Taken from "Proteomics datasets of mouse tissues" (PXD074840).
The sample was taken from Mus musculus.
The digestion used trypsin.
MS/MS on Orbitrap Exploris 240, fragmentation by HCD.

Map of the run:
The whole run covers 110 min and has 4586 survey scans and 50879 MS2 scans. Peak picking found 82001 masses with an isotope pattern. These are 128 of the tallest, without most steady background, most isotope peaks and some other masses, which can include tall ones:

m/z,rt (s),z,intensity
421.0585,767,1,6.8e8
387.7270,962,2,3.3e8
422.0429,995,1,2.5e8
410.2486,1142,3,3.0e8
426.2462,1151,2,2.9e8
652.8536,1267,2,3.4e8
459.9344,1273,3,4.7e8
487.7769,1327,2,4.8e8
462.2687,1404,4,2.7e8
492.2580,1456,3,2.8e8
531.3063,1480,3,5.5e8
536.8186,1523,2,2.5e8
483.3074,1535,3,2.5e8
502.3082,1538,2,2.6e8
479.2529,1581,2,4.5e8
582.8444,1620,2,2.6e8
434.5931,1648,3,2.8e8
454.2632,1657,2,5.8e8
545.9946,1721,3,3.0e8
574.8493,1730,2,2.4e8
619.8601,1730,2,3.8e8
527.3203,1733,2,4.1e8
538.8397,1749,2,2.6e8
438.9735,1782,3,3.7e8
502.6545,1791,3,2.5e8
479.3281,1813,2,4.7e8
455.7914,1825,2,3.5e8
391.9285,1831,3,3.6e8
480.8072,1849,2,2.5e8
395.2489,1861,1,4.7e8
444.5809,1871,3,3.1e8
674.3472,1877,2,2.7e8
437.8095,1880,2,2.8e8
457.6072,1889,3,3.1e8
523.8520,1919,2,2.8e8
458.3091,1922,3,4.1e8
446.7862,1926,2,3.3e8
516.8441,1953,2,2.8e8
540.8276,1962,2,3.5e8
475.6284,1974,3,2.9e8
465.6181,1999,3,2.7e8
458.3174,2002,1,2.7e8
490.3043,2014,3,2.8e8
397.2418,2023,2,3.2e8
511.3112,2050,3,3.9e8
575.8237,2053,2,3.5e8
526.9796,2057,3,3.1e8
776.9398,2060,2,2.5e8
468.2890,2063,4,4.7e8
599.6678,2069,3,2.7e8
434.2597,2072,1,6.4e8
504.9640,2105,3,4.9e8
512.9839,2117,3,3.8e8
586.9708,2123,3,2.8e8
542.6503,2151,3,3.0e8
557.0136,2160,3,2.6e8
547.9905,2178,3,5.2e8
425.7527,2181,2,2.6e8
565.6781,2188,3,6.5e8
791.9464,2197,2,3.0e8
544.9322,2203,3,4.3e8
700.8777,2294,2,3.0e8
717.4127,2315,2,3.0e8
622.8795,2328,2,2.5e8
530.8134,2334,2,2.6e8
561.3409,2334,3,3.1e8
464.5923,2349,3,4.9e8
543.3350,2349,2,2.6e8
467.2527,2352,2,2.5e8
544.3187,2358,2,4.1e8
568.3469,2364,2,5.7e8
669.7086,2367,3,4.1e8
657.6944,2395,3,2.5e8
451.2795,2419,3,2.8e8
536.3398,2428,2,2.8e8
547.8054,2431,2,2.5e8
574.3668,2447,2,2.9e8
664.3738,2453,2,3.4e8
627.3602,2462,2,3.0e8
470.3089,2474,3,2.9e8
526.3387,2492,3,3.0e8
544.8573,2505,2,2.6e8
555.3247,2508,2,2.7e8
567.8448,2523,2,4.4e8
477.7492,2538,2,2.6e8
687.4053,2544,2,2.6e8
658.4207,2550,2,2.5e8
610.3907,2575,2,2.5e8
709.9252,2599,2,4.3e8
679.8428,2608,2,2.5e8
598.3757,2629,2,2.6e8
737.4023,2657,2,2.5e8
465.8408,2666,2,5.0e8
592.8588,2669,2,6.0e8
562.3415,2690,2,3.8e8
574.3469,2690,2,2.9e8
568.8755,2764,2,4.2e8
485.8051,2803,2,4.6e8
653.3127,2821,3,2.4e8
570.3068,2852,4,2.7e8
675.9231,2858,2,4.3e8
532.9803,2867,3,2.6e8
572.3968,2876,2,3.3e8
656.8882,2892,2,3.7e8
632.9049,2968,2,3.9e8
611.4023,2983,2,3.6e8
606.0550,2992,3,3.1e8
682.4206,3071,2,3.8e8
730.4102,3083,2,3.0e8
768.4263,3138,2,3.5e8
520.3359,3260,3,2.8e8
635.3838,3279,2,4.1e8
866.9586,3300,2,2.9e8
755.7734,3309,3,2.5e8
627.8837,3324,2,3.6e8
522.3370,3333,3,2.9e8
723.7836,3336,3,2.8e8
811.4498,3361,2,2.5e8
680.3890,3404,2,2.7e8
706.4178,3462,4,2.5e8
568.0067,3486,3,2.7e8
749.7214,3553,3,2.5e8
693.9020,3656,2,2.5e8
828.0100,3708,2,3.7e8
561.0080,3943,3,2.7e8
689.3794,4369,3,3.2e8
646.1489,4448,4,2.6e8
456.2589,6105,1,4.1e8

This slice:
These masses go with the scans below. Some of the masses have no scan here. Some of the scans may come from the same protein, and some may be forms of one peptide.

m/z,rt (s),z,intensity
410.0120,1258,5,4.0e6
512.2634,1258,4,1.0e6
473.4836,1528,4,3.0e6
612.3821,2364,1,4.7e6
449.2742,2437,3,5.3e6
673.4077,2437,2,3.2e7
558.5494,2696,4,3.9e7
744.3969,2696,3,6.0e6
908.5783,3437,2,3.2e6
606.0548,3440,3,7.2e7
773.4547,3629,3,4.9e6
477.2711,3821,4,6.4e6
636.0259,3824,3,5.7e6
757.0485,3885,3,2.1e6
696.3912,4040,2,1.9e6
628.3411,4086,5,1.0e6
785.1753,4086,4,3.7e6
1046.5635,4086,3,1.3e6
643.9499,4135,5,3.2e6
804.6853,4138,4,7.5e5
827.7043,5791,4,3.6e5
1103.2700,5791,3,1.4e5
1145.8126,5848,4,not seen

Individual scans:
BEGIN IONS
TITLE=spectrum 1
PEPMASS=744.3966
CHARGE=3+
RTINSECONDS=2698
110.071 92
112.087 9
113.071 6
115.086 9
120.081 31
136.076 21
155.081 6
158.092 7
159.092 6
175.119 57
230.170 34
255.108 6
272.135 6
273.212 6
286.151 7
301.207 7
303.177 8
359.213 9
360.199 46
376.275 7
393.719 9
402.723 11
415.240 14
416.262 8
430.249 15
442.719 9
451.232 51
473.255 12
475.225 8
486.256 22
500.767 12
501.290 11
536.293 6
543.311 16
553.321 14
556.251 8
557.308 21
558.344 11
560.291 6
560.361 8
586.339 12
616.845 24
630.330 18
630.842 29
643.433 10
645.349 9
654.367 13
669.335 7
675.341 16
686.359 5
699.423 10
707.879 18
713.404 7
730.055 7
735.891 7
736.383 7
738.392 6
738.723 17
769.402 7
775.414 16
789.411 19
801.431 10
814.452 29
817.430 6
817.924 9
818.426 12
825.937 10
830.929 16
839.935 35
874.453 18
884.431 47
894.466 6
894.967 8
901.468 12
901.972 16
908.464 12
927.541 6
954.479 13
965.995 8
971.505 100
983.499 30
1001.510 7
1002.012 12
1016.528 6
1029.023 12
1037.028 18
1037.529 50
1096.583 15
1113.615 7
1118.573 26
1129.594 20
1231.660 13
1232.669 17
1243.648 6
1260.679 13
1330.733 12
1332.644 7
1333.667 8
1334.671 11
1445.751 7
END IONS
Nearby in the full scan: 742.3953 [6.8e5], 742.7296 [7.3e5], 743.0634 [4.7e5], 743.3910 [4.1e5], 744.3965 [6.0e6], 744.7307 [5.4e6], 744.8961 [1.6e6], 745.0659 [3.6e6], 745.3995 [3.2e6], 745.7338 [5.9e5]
Proposed peptides:
1) (+229.16)-AEAERDVLFPGYTHLQR [very high, 99%]
Peak labels: [(971.505, "y8"), (110.071, "imm. H"), (175.119, "y1"), (451.232, "b6^2"), (884.431, "b6-NH3"), (839.935, "b13^2"), (230.170, "cleaved tag"), (120.081, "imm. F"), (983.499, "b7-NH3"), (630.842, "b9^2"), (1118.573, "y9"), (486.256, "y8^2"), (557.308, "b8^2"), (136.076, "imm. Y"), (789.411, "b12^2"), (630.330, "b4"), (874.453, "y7"), (707.879, "b11^2"), (1232.669, "y10 isotope"), (738.723, "precursor-NH3^3"), (830.929, "b13-H2O^2"), (1096.583, "b8-NH3"), (430.249, "b2"), (553.321, "y4"), (954.479, "y8-NH3"), (1231.660, "y10"), (1260.679, "b9"), (654.367, "y5"), (1330.733, "y11"), (908.464, "b14^2"), (500.767, "b7^2"), (501.290, "b3"), (801.431, "y13^2"), (442.719, "b6-NH3^2"), (112.087, "imm. R-NH3"), (393.719, "b5^2"), (416.262, "y3"), (965.995, "y16^2"), (556.251, "internal PGYTH"), (303.177, "y2"), (669.335, "internal PGYTHL"), (1445.751, "y12"), (301.207, "b1"), (158.092, "y1-NH3"), (286.151, "y2-NH3"), (1113.615, "b8"), (769.402, "b5-NH3"), (155.081, "internal PG"), (817.430, "y6"), (738.392, "precursor-H2O^3"), (1243.648, "b9-NH3"), (536.293, "y4-NH3"), (272.135, "internal RD"), (273.212, "a1")]

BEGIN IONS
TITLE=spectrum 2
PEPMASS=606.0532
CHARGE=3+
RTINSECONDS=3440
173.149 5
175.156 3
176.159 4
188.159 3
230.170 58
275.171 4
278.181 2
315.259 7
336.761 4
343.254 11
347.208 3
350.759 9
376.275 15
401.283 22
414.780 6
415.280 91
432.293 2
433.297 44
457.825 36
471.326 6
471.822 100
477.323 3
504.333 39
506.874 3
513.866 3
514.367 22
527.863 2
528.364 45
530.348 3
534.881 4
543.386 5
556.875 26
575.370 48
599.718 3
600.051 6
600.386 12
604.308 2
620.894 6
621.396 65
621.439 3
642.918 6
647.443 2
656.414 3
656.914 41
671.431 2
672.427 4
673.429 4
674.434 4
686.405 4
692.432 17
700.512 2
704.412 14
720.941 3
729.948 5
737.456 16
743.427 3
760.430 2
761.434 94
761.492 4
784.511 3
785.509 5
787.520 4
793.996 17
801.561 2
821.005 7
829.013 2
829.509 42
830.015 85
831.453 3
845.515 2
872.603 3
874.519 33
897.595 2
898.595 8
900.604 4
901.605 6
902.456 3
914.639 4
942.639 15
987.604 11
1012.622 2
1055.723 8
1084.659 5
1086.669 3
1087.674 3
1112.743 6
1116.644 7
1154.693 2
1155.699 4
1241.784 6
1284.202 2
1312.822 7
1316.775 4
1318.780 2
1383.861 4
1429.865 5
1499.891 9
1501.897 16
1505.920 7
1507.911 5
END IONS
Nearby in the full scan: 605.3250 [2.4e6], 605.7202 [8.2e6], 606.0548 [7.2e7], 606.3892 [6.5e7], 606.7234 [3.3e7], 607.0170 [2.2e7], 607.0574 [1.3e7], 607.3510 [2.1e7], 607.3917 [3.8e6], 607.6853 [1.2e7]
Proposed peptides:
1) (+229.16)-LK(+229.16)ELIGEAAGK(+229.16) [very high, 99%]
Peak labels: [(471.822, "b4^2"), (761.434, "y6"), (415.280, "b3^2"), (621.396, "b7^2"), (230.170, "cleaved tag"), (575.370, "y4"), (528.364, "b5^2"), (433.297, "y2"), (656.914, "b8^2"), (504.333, "y3"), (874.519, "y7"), (556.875, "b6^2"), (692.432, "b9^2"), (737.456, "y10^2"), (942.639, "b4"), (376.275, "y1"), (704.412, "y5"), (600.386, "precursor-H2O^3 isotope"), (987.604, "y8"), (343.254, "b1"), (350.759, "b2^2"), (1055.723, "b5"), (315.259, "a1"), (1312.822, "b8"), (1116.644, "y9"), (600.051, "precursor-H2O^3"), (1241.784, "b7"), (1112.743, "b6"), (1383.861, "b9"), (686.405, "y5-H2O"), (914.639, "a4"), (720.941, "b10^2"), (743.427, "y6-H2O"), (700.512, "b2"), (801.561, "a3")]

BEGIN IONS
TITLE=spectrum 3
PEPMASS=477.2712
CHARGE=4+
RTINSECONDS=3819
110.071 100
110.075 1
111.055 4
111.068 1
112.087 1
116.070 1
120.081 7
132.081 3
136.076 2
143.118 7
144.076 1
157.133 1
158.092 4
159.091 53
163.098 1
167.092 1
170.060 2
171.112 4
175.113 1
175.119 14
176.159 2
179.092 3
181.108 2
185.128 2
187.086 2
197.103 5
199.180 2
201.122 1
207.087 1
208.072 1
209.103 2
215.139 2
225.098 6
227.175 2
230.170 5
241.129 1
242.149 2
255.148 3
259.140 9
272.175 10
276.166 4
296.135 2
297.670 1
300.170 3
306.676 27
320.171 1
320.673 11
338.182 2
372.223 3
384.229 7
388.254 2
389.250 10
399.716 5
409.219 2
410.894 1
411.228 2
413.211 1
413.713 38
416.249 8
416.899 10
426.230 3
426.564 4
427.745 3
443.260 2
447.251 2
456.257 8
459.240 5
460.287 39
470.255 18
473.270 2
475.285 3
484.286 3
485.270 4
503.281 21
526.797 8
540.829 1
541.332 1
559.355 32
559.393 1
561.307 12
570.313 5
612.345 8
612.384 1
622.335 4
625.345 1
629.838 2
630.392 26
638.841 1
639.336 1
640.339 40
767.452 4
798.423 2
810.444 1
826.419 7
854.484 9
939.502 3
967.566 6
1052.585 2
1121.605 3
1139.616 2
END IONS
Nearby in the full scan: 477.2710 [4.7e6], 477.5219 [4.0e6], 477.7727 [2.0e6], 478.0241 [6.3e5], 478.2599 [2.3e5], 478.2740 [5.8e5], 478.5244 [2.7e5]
Proposed peptides:
1) (+229.16)-WSHWILSHAVALTR [very high, 99%]
Peak labels: [(110.071, "imm. H"), (159.091, "imm. W"), (640.339, "b3"), (460.287, "y4"), (413.713, "b4^2"), (559.355, "y5"), (630.392, "y6"), (503.281, "b2"), (470.255, "b5^2"), (175.119, "y1"), (561.307, "b7-H2O^2"), (320.673, "b3^2"), (272.175, "internal WI-CO"), (389.250, "y3"), (259.140, "y2-NH3"), (854.484, "y8"), (526.797, "b6^2"), (612.345, "a3"), (416.249, "b1"), (143.118, "internal AV-CO"), (384.229, "y7^2"), (826.419, "b4"), (225.098, "internal SH"), (967.566, "y9"), (570.313, "b7^2"), (230.170, "cleaved tag"), (197.103, "internal SH-CO"), (485.270, "b2-H2O"), (158.092, "y1-NH3"), (767.452, "y7"), (171.112, "internal AV"), (622.335, "b3-H2O"), (276.166, "y2"), (426.564, "b8^3 isotope"), (427.745, "y8^2"), (475.285, "a2"), (484.286, "y9^2"), (939.502, "b5"), (300.170, "internal WI"), (426.230, "b8^3"), (372.223, "y3-NH3"), (1121.605, "b7-H2O"), (199.180, "internal IL-CO"), (443.260, "y4-NH3"), (296.135, "internal SHA"), (409.219, "internal LSHA"), (209.103, "internal HA"), (215.139, "internal LT"), (798.423, "a4"), (242.149, "internal AVA"), (388.254, "a1"), (1139.616, "b7"), (185.128, "internal AL"), (181.108, "internal HA-CO"), (629.838, "b8-H2O^2"), (1052.585, "b6"), (338.182, "internal LSH"), (227.175, "internal IL"), (541.332, "y10^2 isotope"), (207.087, "internal SH-H2O"), (157.133, "internal AL-CO"), (540.829, "y10^2"), (638.841, "b8^2"), (612.384, "y6-H2O"), (112.087, "imm. R-NH3"), (201.122, "internal LS"), (320.171, "internal LSH-H2O")]

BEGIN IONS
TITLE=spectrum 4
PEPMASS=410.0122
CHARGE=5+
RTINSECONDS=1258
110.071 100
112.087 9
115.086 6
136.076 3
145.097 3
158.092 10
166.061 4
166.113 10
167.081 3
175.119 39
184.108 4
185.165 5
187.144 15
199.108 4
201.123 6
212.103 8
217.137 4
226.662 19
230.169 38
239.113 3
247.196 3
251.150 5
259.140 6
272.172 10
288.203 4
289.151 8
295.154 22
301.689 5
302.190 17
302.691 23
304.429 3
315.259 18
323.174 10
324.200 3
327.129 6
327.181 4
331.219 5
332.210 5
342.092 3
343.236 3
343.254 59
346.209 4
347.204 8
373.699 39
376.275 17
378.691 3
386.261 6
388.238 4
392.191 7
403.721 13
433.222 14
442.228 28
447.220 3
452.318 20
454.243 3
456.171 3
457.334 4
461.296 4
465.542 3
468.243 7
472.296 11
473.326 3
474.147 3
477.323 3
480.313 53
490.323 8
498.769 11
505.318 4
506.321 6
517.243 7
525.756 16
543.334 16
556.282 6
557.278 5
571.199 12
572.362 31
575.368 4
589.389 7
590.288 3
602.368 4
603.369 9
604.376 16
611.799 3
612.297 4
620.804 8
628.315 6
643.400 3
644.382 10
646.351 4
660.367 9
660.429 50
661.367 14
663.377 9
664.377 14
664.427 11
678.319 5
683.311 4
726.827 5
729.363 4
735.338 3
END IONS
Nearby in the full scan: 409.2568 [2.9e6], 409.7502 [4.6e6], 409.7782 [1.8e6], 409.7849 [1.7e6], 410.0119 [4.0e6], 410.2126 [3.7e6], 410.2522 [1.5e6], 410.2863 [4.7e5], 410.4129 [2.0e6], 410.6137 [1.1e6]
Proposed peptides:
1) (+229.16)-LHPNDEDIHTANERR [very high, 99%]
Peak labels: [(110.071, "imm. H"), (343.254, "b1"), (480.313, "b2"), (373.699, "y6^2"), (175.119, "y1"), (230.169, "cleaved tag"), (442.228, "y7^2"), (295.154, "y7^3"), (452.318, "a2"), (315.259, "a1"), (525.756, "b7^2"), (433.222, "y7-H2O^2"), (403.721, "b5^2"), (571.199, "internal PNDED"), (498.769, "y8^2"), (158.092, "y1-NH3"), (323.174, "y5^2"), (166.113, "y2^2"), (112.087, "imm. R-NH3"), (212.103, "internal PN"), (620.804, "y10^2"), (517.243, "b7-NH3^2"), (468.243, "b6^2"), (327.129, "internal PND"), (556.282, "y9^2"), (628.315, "y5-NH3"), (557.278, "y4-NH3"), (251.150, "internal IH"), (678.319, "y11^2"), (726.827, "y12-NH3^2"), (331.219, "y2"), (184.108, "internal PN-CO"), (729.363, "y6-NH3"), (346.209, "b4^2"), (612.297, "y10-NH3^2"), (735.338, "y12^2"), (456.171, "internal PNDE"), (239.113, "internal HT"), (474.147, "internal NDED"), (611.799, "y10-H2O^2")]

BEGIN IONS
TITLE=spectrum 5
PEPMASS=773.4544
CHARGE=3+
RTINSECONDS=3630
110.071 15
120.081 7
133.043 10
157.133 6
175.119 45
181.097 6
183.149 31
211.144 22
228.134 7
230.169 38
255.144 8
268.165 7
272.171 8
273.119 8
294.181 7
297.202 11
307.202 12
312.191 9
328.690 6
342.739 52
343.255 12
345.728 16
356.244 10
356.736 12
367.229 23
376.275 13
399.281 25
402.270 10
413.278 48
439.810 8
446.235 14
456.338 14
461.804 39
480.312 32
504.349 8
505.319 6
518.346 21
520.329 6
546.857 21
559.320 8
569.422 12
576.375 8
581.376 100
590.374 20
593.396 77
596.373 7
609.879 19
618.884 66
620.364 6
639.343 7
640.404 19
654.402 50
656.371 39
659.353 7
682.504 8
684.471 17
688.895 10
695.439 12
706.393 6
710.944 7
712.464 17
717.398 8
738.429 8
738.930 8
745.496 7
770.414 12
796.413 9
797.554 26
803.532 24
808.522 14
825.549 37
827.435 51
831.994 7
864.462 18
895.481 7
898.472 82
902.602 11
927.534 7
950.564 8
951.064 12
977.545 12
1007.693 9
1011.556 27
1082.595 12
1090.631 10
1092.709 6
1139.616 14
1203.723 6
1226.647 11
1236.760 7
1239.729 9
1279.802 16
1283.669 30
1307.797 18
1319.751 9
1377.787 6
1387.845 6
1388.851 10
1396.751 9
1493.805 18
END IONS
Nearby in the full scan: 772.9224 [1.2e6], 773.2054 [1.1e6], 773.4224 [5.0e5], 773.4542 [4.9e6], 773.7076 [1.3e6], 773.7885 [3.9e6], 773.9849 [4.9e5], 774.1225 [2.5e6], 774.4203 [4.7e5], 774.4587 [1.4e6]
Proposed peptides:
1) (+229.16)-RINVLPLGSGAIAGNPLGVDR [very high, 99%]
Peak labels: [(898.472, "y9"), (618.884, "b10^2"), (827.435, "y8"), (654.402, "b11^2"), (413.278, "b5^2"), (175.119, "y1"), (461.804, "b6^2"), (656.371, "y6"), (230.169, "cleaved tag"), (825.549, "b5"), (183.149, "internal LP-CO"), (1283.669, "y14"), (1011.556, "y10"), (797.554, "a5"), (211.144, "internal LP"), (546.857, "b8^2"), (518.346, "b7^2"), (590.374, "b9^2"), (609.879, "b10-H2O^2"), (1307.797, "b11"), (1493.805, "y16"), (684.471, "a4"), (712.464, "b4"), (1279.802, "a11"), (446.235, "y4"), (1139.616, "y12"), (808.522, "b5-NH3"), (307.202, "b3^2"), (1082.595, "y11"), (770.414, "y7"), (356.736, "b4^2"), (695.439, "b4-NH3"), (1226.647, "y13"), (1396.751, "y15"), (559.320, "y5"), (273.119, "y2-NH3"), (639.343, "y6-NH3"), (710.944, "b12^2"), (228.134, "internal IN"), (268.165, "internal PLG"), (831.994, "b15^2"), (596.373, "b3-NH3"), (1236.760, "b10"), (328.690, "y6^2"), (1092.709, "b8")]

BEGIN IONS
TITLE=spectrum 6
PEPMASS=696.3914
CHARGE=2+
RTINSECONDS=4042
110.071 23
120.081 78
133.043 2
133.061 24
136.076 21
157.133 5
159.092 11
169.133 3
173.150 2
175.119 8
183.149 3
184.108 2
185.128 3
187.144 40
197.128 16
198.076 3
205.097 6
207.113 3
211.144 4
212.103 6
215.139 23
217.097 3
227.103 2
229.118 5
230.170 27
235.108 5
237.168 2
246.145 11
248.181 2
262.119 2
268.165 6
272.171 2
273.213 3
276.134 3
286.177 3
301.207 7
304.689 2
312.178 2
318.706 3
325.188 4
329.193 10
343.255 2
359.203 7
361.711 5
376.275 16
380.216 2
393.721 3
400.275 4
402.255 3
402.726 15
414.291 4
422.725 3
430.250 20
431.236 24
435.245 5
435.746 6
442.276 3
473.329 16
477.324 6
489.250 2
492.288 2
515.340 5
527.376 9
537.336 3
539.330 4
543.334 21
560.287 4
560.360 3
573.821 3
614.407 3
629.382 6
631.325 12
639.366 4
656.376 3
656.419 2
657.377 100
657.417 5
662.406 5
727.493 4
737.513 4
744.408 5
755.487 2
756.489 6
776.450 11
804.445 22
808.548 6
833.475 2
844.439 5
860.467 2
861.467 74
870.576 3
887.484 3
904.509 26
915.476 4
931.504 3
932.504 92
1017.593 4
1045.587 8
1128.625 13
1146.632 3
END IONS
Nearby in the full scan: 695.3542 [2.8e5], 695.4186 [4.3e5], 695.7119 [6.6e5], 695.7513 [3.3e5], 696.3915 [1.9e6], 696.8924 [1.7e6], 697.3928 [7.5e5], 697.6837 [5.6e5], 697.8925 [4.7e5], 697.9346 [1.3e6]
Proposed peptides:
1) (+229.16)-AELNFGAITLN [very high, 99%]
Peak labels: [(657.377, "b4"), (932.504, "b7"), (120.081, "imm. F"), (861.467, "b6"), (187.144, "internal IT-CO"), (230.170, "cleaved tag"), (904.509, "a7"), (133.061, "y1"), (215.139, "internal IT"), (804.445, "b5"), (543.334, "b3"), (430.250, "b2"), (197.128, "internal IT-H2O"), (1128.625, "b9-H2O"), (246.145, "y2"), (776.450, "a5"), (1045.587, "b8"), (301.207, "b1"), (268.165, "internal AIT-H2O"), (629.382, "a4"), (205.097, "internal FG"), (844.439, "b6-NH3"), (229.118, "y2-NH3"), (157.133, "internal AI-CO"), (515.340, "a3"), (915.476, "b7-NH3"), (639.366, "b4-H2O"), (1017.593, "a8"), (185.128, "internal AI"), (276.134, "internal FGA"), (273.213, "a1"), (402.255, "a2"), (1146.632, "b9"), (286.177, "internal AIT"), (833.475, "a6"), (262.119, "internal NF")]

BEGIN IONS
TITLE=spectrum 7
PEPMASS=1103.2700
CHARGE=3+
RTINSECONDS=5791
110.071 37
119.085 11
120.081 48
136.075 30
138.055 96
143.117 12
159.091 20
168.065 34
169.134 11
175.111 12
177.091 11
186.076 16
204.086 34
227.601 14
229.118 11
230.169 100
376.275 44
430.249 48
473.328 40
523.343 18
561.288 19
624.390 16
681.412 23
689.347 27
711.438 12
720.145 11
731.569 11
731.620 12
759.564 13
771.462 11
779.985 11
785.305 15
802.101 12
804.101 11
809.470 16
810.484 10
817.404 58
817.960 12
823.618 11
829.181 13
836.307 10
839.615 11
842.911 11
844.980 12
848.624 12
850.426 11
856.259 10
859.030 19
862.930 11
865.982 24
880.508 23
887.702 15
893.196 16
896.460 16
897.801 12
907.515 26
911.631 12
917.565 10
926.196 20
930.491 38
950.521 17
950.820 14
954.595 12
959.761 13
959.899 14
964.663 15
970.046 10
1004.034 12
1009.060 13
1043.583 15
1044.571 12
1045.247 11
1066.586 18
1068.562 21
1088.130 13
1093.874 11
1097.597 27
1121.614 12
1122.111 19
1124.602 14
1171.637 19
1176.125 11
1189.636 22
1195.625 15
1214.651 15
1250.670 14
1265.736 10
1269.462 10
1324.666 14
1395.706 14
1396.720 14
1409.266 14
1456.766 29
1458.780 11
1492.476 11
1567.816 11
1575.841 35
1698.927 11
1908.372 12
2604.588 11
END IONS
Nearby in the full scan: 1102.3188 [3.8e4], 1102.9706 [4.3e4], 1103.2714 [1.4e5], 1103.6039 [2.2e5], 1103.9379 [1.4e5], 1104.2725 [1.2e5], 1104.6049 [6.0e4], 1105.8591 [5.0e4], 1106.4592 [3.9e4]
Proposed peptides:
1) (+229.16)-AEMQQILQGLDK(+229.16)VAEEWAQGTFK(+229.16) [very high, 99%]
Peak labels: [(230.169, "cleaved tag"), (817.404, "b5"), (120.081, "imm. F"), (430.249, "b2"), (376.275, "y1"), (930.491, "b6"), (1456.766, "b11"), (1097.597, "precursor-NH3^3"), (689.347, "b4"), (907.515, "b12^2"), (880.508, "y6"), (681.412, "y4"), (159.091, "imm. W"), (561.288, "b3"), (1122.111, "b16^2 isotope"), (1171.637, "b8"), (1066.586, "y7"), (523.343, "y2"), (624.390, "y3"), (809.470, "y5"), (1195.625, "y8"), (1214.651, "b17^2"), (1043.583, "b7"), (1396.720, "y10 isotope"), (1324.666, "y9"), (1395.706, "y10"), (1124.602, "y16-NH3^2"), (1121.614, "b16^2")]

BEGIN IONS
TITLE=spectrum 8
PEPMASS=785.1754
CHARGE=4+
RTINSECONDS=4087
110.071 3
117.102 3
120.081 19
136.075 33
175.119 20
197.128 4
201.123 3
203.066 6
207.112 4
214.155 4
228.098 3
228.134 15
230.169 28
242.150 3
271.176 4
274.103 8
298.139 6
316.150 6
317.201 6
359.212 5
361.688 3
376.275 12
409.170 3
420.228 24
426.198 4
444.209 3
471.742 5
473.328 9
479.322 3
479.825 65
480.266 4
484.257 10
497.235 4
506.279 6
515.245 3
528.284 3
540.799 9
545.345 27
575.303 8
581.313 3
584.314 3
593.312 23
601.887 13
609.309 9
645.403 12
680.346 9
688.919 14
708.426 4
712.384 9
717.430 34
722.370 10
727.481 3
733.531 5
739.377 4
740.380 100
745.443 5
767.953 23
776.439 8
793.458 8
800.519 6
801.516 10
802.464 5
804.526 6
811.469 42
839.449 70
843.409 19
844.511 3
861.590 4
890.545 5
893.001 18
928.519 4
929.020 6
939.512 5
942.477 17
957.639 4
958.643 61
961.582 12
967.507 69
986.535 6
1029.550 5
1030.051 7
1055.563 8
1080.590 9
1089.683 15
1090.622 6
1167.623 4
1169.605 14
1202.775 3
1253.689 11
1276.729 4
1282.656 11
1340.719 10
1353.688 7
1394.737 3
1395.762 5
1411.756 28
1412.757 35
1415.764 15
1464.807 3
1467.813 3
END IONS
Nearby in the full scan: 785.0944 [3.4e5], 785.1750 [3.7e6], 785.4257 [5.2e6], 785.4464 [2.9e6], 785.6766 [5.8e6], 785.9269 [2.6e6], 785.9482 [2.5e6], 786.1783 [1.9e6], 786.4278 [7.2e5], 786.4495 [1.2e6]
Proposed peptides:
1) (+229.16)-EFSFVQLSDAYSTGSSLMPQK(+229.16)K(+229.16) [very high, 99%]
Peak labels: [(740.380, "b4"), (839.449, "b5"), (967.507, "b6"), (479.825, "y4^2"), (958.643, "y4"), (811.469, "y11^2"), (717.430, "y9^2"), (136.075, "imm. Y"), (230.169, "cleaved tag"), (545.345, "y5^2"), (767.953, "y10^2"), (593.312, "b3"), (120.081, "imm. F"), (893.001, "y12^2"), (228.134, "internal VQ"), (1089.683, "y5"), (688.919, "y8^2"), (601.887, "y6^2"), (376.275, "y1"), (645.403, "y7^2"), (1282.656, "b9"), (722.370, "b4-H2O"), (1080.590, "b7"), (712.384, "a4"), (575.303, "b3-H2O"), (274.103, "internal SDA"), (1030.051, "y15^2 isotope"), (1353.688, "b10"), (316.150, "internal LSD"), (506.279, "b2"), (203.066, "internal SD"), (298.139, "internal LSD-H2O"), (929.020, "y13^2 isotope"), (1029.550, "y15^2"), (733.531, "y2"), (939.512, "a6"), (359.212, "b1"), (802.464, "y11-H2O^2"), (861.590, "y3"), (214.155, "internal QL-CO"), (928.519, "y13^2"), (708.426, "y9-H2O^2"), (1167.623, "b8"), (444.209, "internal QLSD"), (409.170, "internal YSTG"), (201.123, "internal LS"), (1202.775, "y6"), (242.150, "internal QL")]
Probable co-eluting peptide: (+229.16)-SYEAYVLNIIR (2+), giving y1 175.119, b2 480.266, b3 609.309, b4 680.346, y6 727.481, b5 843.409, y7 890.545, b6 942.477, y8 961.582, b7 1055.563, y9 1090.622, b8 1169.605, y10 1253.689, b10 1395.762

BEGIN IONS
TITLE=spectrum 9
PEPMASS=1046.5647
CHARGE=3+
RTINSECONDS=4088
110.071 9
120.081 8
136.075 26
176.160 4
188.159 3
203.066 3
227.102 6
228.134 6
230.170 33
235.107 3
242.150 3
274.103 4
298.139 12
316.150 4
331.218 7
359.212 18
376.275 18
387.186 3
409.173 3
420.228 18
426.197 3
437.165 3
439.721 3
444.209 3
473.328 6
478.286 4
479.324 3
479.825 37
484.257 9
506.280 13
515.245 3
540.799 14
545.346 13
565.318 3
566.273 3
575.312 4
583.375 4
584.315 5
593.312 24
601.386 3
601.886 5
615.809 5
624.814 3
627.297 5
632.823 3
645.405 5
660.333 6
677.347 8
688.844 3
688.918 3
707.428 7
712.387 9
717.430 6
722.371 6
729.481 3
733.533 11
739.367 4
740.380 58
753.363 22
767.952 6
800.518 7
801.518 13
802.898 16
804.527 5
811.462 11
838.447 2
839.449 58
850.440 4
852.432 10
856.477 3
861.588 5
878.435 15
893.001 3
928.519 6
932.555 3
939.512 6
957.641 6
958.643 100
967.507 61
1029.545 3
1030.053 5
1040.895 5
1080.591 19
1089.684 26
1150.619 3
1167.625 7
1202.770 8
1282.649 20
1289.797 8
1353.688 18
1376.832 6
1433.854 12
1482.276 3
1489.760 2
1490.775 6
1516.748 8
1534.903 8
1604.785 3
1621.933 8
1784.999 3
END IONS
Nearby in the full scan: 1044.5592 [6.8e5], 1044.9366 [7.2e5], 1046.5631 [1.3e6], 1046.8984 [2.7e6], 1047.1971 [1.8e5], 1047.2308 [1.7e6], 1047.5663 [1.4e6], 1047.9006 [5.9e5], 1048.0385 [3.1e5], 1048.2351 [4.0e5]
Same neutral mass as scan 8, in a different charge state and at about the same time. Shared peaks include scan 8's y7^2, y8^2, y9^2, y10^2, y11^2, y12^2, y13^2 and y15^2.
Proposed peptides:
1) (+229.16)-EFSFVQLSDAYSTGSSLMPQK(+229.16)K(+229.16) [very high, 99%]
Peak labels: [(958.643, "y4"), (967.507, "b6"), (839.449, "b5"), (740.380, "b4"), (479.825, "y4^2"), (230.170, "cleaved tag"), (136.075, "imm. Y"), (1089.684, "y5"), (593.312, "b3"), (1282.649, "b9"), (1080.591, "b7"), (1353.688, "b10"), (359.212, "b1"), (376.275, "y1"), (506.280, "b2"), (545.346, "y5^2"), (298.139, "internal LSD-H2O"), (1433.854, "y9"), (811.462, "y11^2"), (733.533, "y2"), (712.387, "a4"), (120.081, "imm. F"), (1621.933, "y11"), (1289.797, "y7"), (1516.748, "b11"), (1534.903, "y10"), (1202.770, "y6"), (1167.625, "b8"), (331.218, "a1"), (1376.832, "y8"), (722.371, "b4-H2O"), (717.430, "y9^2"), (928.519, "y13^2"), (767.952, "y10^2"), (939.512, "a6"), (228.134, "internal VQ"), (601.886, "y6^2"), (645.405, "y7^2"), (1040.895, "precursor-NH3^3"), (1030.053, "y15^2 isotope"), (861.588, "y3"), (274.103, "internal SDA"), (316.150, "internal LSD"), (478.286, "a2"), (583.375, "internal PQK(+229.16)"), (893.001, "y12^2"), (688.918, "y8^2"), (1029.545, "y15^2"), (242.150, "internal QL"), (235.107, "internal FS"), (203.066, "internal SD"), (444.209, "internal QLSD"), (409.173, "internal YSTG"), (387.186, "internal LSDA"), (565.318, "a3"), (1784.999, "y12"), (437.165, "internal SDAY")]

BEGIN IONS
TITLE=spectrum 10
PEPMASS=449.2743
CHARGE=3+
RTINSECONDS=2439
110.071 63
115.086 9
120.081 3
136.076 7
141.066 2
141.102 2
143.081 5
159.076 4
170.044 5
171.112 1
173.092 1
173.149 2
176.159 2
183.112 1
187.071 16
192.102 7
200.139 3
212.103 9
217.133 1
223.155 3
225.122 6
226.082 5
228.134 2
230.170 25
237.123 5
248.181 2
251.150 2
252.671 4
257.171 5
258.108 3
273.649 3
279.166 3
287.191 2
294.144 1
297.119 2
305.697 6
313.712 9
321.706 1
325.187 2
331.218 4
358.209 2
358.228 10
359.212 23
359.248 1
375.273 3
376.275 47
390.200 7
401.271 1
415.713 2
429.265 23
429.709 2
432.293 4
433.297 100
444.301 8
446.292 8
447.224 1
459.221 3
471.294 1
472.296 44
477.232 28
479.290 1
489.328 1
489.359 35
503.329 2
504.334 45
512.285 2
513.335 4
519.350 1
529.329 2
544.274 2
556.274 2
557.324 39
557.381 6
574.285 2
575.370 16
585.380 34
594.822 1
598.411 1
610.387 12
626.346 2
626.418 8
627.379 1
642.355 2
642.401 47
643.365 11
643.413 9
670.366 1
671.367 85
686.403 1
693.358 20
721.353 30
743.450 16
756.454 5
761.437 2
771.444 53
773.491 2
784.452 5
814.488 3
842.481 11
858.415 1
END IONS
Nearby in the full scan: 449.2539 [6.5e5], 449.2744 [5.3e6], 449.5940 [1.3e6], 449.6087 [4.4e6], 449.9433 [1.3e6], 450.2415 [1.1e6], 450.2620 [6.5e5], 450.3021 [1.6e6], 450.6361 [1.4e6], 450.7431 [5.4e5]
Compared with scan 2, the neutral mass is about 470.34 Da lighter. Recurring here: that scan's y1, y2, y3, y4 and y6. Moved by the same mass: scan 2's b4 to 472.296 (b2 here), b5 to 585.380 (b3 here), b6 to 642.401 (b4 here), b7 to 771.444 (b5 here), b8 to 842.481 (b6 here).
Proposed peptides:
1) (+229.16)-ELIGEAAGK(+229.16) [very high, 99%]
Peak labels: [(433.297, "y2"), (771.444, "b5"), (376.275, "y1"), (642.401, "b4"), (504.334, "y3"), (472.296, "b2"), (585.380, "b3"), (230.170, "cleaved tag"), (359.212, "b1"), (187.071, "internal GE"), (743.450, "a5"), (575.370, "y4"), (842.481, "b6"), (115.086, "internal AA-CO"), (444.301, "a2"), (557.381, "a3"), (143.081, "internal AA"), (331.218, "a1"), (159.076, "internal GE-CO"), (252.671, "y3^2"), (814.488, "a6"), (258.108, "internal GEA"), (761.437, "y6"), (686.403, "y5-H2O"), (171.112, "internal IG"), (359.248, "y1-NH3")]
Probable co-eluting peptide: (+229.16)-C(+57.02)SPFHLK(+229.16) (3+), giving b2 477.232, y2 489.359, b3 574.285, y3 626.418, b4 721.353, y4 773.491, b5 858.415

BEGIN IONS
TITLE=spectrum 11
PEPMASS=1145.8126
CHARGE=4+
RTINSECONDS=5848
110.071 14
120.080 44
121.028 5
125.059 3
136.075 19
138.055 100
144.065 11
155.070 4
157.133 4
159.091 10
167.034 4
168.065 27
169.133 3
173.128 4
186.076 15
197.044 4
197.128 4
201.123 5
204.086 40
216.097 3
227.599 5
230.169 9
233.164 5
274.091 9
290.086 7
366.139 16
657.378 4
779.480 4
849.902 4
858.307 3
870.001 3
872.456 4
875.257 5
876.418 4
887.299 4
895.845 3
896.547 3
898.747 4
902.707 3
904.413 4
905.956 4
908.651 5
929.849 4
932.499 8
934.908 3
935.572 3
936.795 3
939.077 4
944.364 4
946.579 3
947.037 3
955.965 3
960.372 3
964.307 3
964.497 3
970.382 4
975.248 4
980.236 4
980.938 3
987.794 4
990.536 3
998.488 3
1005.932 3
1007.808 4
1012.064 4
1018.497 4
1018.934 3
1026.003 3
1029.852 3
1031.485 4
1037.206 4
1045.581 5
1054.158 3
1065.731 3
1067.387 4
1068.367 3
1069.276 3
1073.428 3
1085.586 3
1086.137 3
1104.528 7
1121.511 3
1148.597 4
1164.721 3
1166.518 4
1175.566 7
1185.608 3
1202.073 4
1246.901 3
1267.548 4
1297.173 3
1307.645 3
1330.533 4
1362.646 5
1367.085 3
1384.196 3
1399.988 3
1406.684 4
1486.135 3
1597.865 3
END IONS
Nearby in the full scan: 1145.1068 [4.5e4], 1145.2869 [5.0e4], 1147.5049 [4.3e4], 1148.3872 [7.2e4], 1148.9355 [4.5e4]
Against scan 6, the neutral mass is about 3188.45 Da heavier. Recurring here: scan 6's b4, b7 and b8.
Proposed peptides:
1) (+229.16)-AELNFGAITLNSMDATSERDFVAEFLFWASLC(+57.02)MTHLSR [low, 60%]
Peak labels: [(120.080, "imm. F"), (110.071, "imm. H"), (159.091, "imm. W"), (230.169, "cleaved tag"), (932.499, "b7"), (1175.566, "y10"), (1104.528, "y9"), (1045.581, "b8"), (1406.684, "b24^2"), (657.378, "b4"), (876.418, "y14-NH3^2"), (904.413, "y7"), (1026.003, "y17-NH3^2")]

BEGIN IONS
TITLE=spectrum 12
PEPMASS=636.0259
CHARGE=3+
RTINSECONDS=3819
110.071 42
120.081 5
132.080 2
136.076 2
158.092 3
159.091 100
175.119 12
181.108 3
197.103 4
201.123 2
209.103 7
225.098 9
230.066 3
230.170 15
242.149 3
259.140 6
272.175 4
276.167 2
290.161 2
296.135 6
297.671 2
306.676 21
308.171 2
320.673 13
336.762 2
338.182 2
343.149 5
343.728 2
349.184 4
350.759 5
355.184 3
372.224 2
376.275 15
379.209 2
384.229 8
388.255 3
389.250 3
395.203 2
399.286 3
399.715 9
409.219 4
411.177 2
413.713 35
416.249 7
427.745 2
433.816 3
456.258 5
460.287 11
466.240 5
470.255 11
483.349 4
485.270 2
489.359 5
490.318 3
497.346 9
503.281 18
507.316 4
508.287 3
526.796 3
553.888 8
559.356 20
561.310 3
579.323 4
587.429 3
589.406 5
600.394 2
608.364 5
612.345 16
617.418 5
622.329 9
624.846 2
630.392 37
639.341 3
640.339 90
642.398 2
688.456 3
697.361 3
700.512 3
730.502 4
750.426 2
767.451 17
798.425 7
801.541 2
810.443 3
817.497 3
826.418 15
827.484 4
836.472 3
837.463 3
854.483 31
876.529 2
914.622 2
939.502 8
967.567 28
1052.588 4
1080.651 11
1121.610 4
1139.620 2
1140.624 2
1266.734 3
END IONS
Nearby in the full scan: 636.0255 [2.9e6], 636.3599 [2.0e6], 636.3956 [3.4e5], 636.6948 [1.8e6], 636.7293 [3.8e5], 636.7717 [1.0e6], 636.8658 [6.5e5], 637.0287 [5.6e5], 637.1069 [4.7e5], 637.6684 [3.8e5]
Same neutral mass as scan 3, at another charge and at about the same time. The peaks in common include that scan's y4, y5, y6, y7, y7^2, y8, y8^2 and y9.
Proposed peptides:
1) (+229.16)-WSHWILSHAVALTR [very high, 99%]
Peak labels: [(159.091, "imm. W"), (640.339, "b3"), (110.071, "imm. H"), (630.392, "y6"), (413.713, "b4^2"), (854.483, "y8"), (967.567, "y9"), (559.356, "y5"), (503.281, "b2"), (767.451, "y7"), (612.345, "a3"), (826.418, "b4"), (230.170, "cleaved tag"), (320.673, "b3^2"), (175.119, "y1"), (460.287, "y4"), (470.255, "b5^2"), (1080.651, "y10"), (225.098, "internal SH"), (622.329, "b3-H2O"), (384.229, "y7^2"), (939.502, "b5"), (416.249, "b1"), (209.103, "internal HA"), (798.425, "a4"), (259.140, "y2-NH3"), (296.135, "internal SHA"), (197.103, "internal SH-CO"), (409.219, "internal LSHA"), (1052.588, "b6"), (1121.610, "b7-H2O"), (561.310, "b7-H2O^2"), (242.149, "internal AVA"), (181.108, "internal HA-CO"), (836.472, "y8-H2O"), (389.250, "y3"), (526.796, "b6^2"), (1266.734, "y11"), (388.255, "a1"), (158.092, "y1-NH3"), (837.463, "y8-NH3"), (427.745, "y8^2"), (276.167, "y2"), (395.203, "internal SHAV"), (372.224, "y3-NH3"), (338.182, "internal LSH"), (308.171, "internal HAV"), (201.123, "internal LS"), (1140.624, "b7 isotope"), (1139.620, "b7"), (379.209, "internal HAVA"), (411.177, "internal SHW"), (485.270, "b2-H2O"), (750.426, "y7-NH3")]

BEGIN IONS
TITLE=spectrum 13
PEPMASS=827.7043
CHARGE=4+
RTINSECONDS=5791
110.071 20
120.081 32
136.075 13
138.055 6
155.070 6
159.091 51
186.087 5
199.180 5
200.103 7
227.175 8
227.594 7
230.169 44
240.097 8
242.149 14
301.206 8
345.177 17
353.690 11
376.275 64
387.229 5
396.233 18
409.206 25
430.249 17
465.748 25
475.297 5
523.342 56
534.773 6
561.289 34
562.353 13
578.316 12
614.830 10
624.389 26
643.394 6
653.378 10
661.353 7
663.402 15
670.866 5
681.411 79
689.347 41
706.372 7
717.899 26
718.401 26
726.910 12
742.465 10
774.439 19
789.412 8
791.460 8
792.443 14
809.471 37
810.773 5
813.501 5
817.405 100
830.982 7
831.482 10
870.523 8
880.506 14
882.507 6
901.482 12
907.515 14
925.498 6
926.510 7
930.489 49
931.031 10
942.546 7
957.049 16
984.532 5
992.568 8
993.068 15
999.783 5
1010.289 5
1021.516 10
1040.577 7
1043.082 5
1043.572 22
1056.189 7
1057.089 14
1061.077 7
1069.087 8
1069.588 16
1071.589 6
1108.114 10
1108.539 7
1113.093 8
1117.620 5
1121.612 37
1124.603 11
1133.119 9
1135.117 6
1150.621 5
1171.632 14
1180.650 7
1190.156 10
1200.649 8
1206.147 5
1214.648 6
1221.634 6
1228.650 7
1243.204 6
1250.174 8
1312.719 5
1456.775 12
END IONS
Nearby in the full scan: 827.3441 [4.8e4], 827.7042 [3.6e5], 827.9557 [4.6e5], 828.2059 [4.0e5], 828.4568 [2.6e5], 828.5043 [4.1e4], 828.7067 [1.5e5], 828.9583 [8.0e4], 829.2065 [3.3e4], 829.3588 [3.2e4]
The same neutral mass as scan 7, in a different charge state and at about the same time. Shared peaks include that scan's b16^2, b17^2, y1, y2, y3, y4, y5 and y6.
Proposed peptides:
1) (+229.16)-AEMQQILQGLDK(+229.16)VAEEWAQGTFK(+229.16) [very high, 99%]
Peak labels: [(817.405, "b5"), (681.411, "y4"), (376.275, "y1"), (523.342, "y2"), (159.091, "imm. W"), (930.489, "b6"), (230.169, "cleaved tag"), (689.347, "b4"), (1121.612, "b16^2"), (809.471, "y5"), (561.289, "b3"), (120.081, "imm. F"), (624.389, "y3"), (1043.572, "b7"), (396.233, "y5-H2O^2"), (430.249, "b2"), (1069.588, "y15^2 isotope"), (957.049, "b13^2"), (663.402, "y4-H2O"), (993.068, "b14^2 isotope"), (907.515, "b12^2"), (792.443, "y5-NH3"), (242.149, "internal QI"), (880.506, "y6"), (1057.089, "b15^2"), (1171.632, "b8"), (1456.775, "b11"), (1124.603, "y16-NH3^2"), (1133.119, "y16^2"), (791.460, "y5-H2O"), (789.412, "a5"), (1069.087, "y15^2"), (301.206, "b1"), (1113.093, "b16-NH3^2"), (992.568, "b14^2"), (1250.174, "b18^2"), (227.175, "internal IL"), (1040.577, "y14^2"), (661.353, "a4"), (200.103, "internal AQ"), (1228.650, "b9"), (1180.650, "y17-H2O^2"), (1214.648, "b17^2"), (643.394, "internal GLDK(+229.16)"), (186.087, "internal QG"), (199.180, "internal IL-CO")]

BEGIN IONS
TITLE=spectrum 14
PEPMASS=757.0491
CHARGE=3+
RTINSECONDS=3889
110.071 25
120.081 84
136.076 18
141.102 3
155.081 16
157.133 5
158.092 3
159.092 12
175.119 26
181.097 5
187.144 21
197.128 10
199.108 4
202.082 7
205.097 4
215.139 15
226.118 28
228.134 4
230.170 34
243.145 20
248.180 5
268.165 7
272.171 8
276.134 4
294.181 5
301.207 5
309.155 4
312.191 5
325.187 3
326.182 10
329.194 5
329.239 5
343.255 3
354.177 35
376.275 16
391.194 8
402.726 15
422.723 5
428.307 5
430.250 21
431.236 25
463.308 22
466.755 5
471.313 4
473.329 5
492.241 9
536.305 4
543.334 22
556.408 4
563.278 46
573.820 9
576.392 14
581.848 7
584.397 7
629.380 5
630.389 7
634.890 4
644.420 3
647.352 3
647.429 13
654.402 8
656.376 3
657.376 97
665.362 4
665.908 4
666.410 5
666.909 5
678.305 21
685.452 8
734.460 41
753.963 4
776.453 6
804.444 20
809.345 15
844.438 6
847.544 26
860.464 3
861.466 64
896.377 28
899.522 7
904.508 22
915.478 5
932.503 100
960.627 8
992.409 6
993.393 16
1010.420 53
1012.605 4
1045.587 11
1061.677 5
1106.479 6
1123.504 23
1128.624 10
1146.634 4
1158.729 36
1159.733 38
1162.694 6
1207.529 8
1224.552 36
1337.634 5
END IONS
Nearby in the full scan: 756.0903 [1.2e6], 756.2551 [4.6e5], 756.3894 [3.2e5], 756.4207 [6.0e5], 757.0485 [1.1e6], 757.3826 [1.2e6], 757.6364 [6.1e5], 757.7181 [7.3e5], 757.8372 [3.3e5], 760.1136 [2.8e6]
Compared with scan 6, this peptide measures about 877.36 Da heavier. Shared peaks include scan 6's b2, b3, b4, b5, b6, b7, b8 and b9. Shifted by that mass: that scan's y1 to 1010.420 (y9 here), y2 to 1123.504 (y10 here).
Proposed peptides:
1) (+229.16)-AELNFGAITLNSMDATSER [very high, 99%]
Peak labels: [(932.503, "b7"), (657.376, "b4"), (120.081, "imm. F"), (861.466, "b6"), (1010.420, "y9"), (563.278, "y5"), (1224.552, "y11"), (230.170, "cleaved tag"), (896.377, "y8"), (175.119, "y1"), (1123.504, "y10"), (904.508, "a7"), (543.334, "b3"), (678.305, "y6"), (430.250, "b2"), (187.144, "internal IT-CO"), (804.444, "b5"), (993.393, "y9-NH3"), (809.345, "y7"), (215.139, "internal IT"), (1045.587, "b8"), (1128.624, "b9-H2O"), (197.128, "internal IT-H2O"), (492.241, "y4"), (1207.529, "y11-NH3"), (391.194, "y3"), (202.082, "internal NS"), (776.453, "a5"), (992.409, "y9-H2O"), (1106.479, "y10-NH3"), (844.438, "b6-NH3"), (629.380, "a4"), (301.207, "b1"), (1337.634, "y12"), (915.478, "b7-NH3"), (228.134, "internal LN"), (1146.634, "b9"), (205.097, "internal FG"), (276.134, "internal FGA"), (158.092, "y1-NH3")]
Probable co-eluting peptide: (+229.16)-AAVLWELHK(+229.16)PFTIEDIEVAPPK(+229.16)AHEVR (5+), giving b3 471.313, b4 584.397, b6 899.522, b7 1012.605, y8 1162.694

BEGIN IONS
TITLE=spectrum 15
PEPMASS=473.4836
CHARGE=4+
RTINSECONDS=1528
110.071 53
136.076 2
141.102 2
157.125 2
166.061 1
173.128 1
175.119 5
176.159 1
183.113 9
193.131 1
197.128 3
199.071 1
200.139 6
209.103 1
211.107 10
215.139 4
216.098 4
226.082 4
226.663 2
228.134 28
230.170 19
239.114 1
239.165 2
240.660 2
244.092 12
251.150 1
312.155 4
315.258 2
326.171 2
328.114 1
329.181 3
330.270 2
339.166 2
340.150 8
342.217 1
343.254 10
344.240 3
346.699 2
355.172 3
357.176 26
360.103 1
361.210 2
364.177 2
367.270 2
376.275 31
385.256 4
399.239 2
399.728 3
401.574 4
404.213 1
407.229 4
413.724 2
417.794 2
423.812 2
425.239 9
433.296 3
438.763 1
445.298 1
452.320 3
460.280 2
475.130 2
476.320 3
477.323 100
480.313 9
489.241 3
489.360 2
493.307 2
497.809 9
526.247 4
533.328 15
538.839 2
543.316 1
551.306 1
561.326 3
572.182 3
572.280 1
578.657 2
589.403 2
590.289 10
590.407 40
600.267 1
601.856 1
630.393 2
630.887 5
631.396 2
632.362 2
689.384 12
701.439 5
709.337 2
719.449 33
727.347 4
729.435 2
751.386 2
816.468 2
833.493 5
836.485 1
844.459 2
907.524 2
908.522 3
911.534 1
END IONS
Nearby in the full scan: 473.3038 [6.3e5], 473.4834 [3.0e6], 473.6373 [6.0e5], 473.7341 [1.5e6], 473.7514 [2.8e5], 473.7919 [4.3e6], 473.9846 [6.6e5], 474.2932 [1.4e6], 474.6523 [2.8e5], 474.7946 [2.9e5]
Relative to scan 4, the neutral mass is about 155.12 Da lighter. Recurring here: scan 4's b1, b2 and y1.
Proposed peptides:
1) (+229.16)-LHPN(+0.98)DEDIHTANER [high, 85%]
Peak labels: [(110.071, "imm. H"), (230.170, "cleaved tag"), (343.254, "b1"), (590.289, "y5"), (480.313, "b2"), (175.119, "y1"), (727.347, "y6"), (526.247, "b7^2"), (489.241, "y4"), (355.172, "y6-H2O^2"), (452.320, "a2"), (315.258, "a1"), (364.177, "y6^2"), (346.699, "b4^2"), (240.660, "b2^2"), (709.337, "y6-H2O"), (600.267, "y10^2"), (404.213, "b5^2"), (572.280, "y5-H2O")]

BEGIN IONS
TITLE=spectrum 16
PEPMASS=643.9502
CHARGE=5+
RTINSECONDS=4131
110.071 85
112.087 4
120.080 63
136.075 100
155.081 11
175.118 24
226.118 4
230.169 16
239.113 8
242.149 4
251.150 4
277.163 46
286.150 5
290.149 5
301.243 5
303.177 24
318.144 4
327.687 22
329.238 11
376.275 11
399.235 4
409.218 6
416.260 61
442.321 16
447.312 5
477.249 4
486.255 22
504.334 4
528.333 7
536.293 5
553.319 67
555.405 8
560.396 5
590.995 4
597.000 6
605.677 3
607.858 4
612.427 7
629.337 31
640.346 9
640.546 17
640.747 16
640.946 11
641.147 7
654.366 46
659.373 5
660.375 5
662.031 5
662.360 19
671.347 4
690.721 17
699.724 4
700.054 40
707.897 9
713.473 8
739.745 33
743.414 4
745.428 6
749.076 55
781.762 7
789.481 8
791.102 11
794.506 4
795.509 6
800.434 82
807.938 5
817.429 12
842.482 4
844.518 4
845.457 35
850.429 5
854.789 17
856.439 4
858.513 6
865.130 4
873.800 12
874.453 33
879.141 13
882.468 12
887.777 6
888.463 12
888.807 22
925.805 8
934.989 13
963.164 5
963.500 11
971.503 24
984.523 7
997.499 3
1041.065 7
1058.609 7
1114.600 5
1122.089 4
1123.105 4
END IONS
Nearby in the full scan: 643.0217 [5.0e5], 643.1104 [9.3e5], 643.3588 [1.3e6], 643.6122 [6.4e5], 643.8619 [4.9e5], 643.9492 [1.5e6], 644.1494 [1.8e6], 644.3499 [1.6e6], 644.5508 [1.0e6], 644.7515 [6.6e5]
Relative to scan 1, the neutral mass is about 984.55 Da heavier. Recurring here: scan 1's y2, y3, y4, y5, y6, y7, y8 and y8^2. Moved by the same mass, divided by the ion's charge: that scan's b9^2 to 1123.105 (b18^2 here).
Proposed peptides:
1) (+229.16)-VLIGTMVDRAEAERDVLFPGYTHLQR [very high, 99%]
Peak labels: [(136.075, "imm. Y"), (110.071, "imm. H"), (800.434, "b20^3"), (553.319, "y4"), (120.080, "imm. F"), (416.260, "y3"), (749.076, "b18^3"), (654.366, "y5"), (277.163, "y4^2"), (700.054, "b17^3"), (874.453, "y7"), (629.337, "b15^3"), (971.503, "y8"), (175.118, "y1"), (303.177, "y2"), (327.687, "y5^2"), (486.255, "y8^2"), (662.360, "b16^3"), (640.546, "precursor-NH3^5"), (854.789, "b21^3"), (230.169, "cleaved tag"), (640.747, "precursor-NH3^5 isotope"), (442.321, "b2"), (934.989, "b15-NH3^2"), (817.429, "y6"), (640.946, "precursor-NH3^5 2nd isotope"), (329.238, "b1"), (963.500, "y25^3 isotope"), (155.081, "internal PG"), (707.897, "b11^2"), (640.346, "precursor-H2O^5"), (239.113, "internal TH"), (713.473, "b5"), (555.405, "b3"), (612.427, "b4"), (1041.065, "b17-NH3^2"), (1058.609, "b8"), (984.523, "b16-NH3^2"), (641.147, "precursor-NH3^5 3rd isotope"), (887.777, "y23^3"), (409.218, "y6^2"), (301.243, "a1"), (963.164, "y25^3"), (807.938, "b13^2"), (286.150, "y2-NH3"), (536.293, "y4-NH3"), (1114.600, "b18-NH3^2"), (477.249, "y8-H2O^2"), (318.144, "internal PGY"), (607.858, "b9^2"), (844.518, "b6"), (1123.105, "b18^2"), (251.150, "internal HL"), (112.087, "imm. R-NH3"), (590.995, "b14^3"), (242.149, "internal LQ"), (856.439, "y7-H2O"), (399.235, "y3-NH3"), (743.414, "b12^2")]
Probable co-eluting peptide: (+229.16)-LGQMLSIQDDAFINPHLAK(+229.16) (4+), giving y1 376.275, y2 447.312, b3 528.333, y3 560.396, b4 659.373, y5 794.506

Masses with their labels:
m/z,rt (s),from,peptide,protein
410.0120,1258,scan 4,(+229.16)-LHPNDEDIHTANERR,Asl
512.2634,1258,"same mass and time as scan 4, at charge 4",(+229.16)-LHPNDEDIHTANERR,Asl
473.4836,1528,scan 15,(+229.16)-LHPN(+0.98)DEDIHTANER,Asl
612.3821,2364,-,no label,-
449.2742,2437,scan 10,(+229.16)-ELIGEAAGK(+229.16),Asl
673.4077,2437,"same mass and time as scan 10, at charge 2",(+229.16)-ELIGEAAGK(+229.16),Asl
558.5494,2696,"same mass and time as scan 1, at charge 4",(+229.16)-AEAERDVLFPGYTHLQR,Asl
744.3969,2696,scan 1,(+229.16)-AEAERDVLFPGYTHLQR,Asl
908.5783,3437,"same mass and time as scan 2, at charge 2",(+229.16)-LK(+229.16)ELIGEAAGK(+229.16),Asl
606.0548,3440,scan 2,(+229.16)-LK(+229.16)ELIGEAAGK(+229.16),Asl
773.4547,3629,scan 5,(+229.16)-RINVLPLGSGAIAGNPLGVDR,Asl
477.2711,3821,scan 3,(+229.16)-WSHWILSHAVALTR,Asl
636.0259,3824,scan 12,(+229.16)-WSHWILSHAVALTR,Asl
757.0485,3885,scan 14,(+229.16)-AELNFGAITLNSMDATSER,Asl
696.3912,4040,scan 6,(+229.16)-AELNFGAITLN,Asl
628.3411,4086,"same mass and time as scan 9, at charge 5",(+229.16)-EFSFVQLSDAYSTGSSLMPQK(+229.16)K(+229.16),Asl
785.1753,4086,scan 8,(+229.16)-EFSFVQLSDAYSTGSSLMPQK(+229.16)K(+229.16),Asl
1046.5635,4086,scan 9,(+229.16)-EFSFVQLSDAYSTGSSLMPQK(+229.16)K(+229.16),Asl
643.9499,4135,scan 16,(+229.16)-VLIGTMVDRAEAERDVLFPGYTHLQR,Asl
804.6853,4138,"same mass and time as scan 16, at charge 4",(+229.16)-VLIGTMVDRAEAERDVLFPGYTHLQR,Asl
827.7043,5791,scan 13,(+229.16)-AEMQQILQGLDK(+229.16)VAEEWAQGTFK(+229.16),Asl
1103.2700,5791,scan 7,(+229.16)-AEMQQILQGLDK(+229.16)VAEEWAQGTFK(+229.16),Asl
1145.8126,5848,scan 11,(+229.16)-AELNFGAITLNSMDATSERDFVAEFLFWASLC(+57.02)MTHLSR (uncertain),"Asl, if the peptide is right"

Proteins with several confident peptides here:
- Scans 1, 2, 3, 4, 5, 6, 7, 8, 9, 10, 12, 13, 14, 15 and 16: 12 peptides of Argininosuccinate lyase (Asl, Q91YI0). These scans cover residues 58-106, 138-163, 169-182, 193-213, 218-236 and 267-288 of its 464 residues. Scan 11 may belong here too.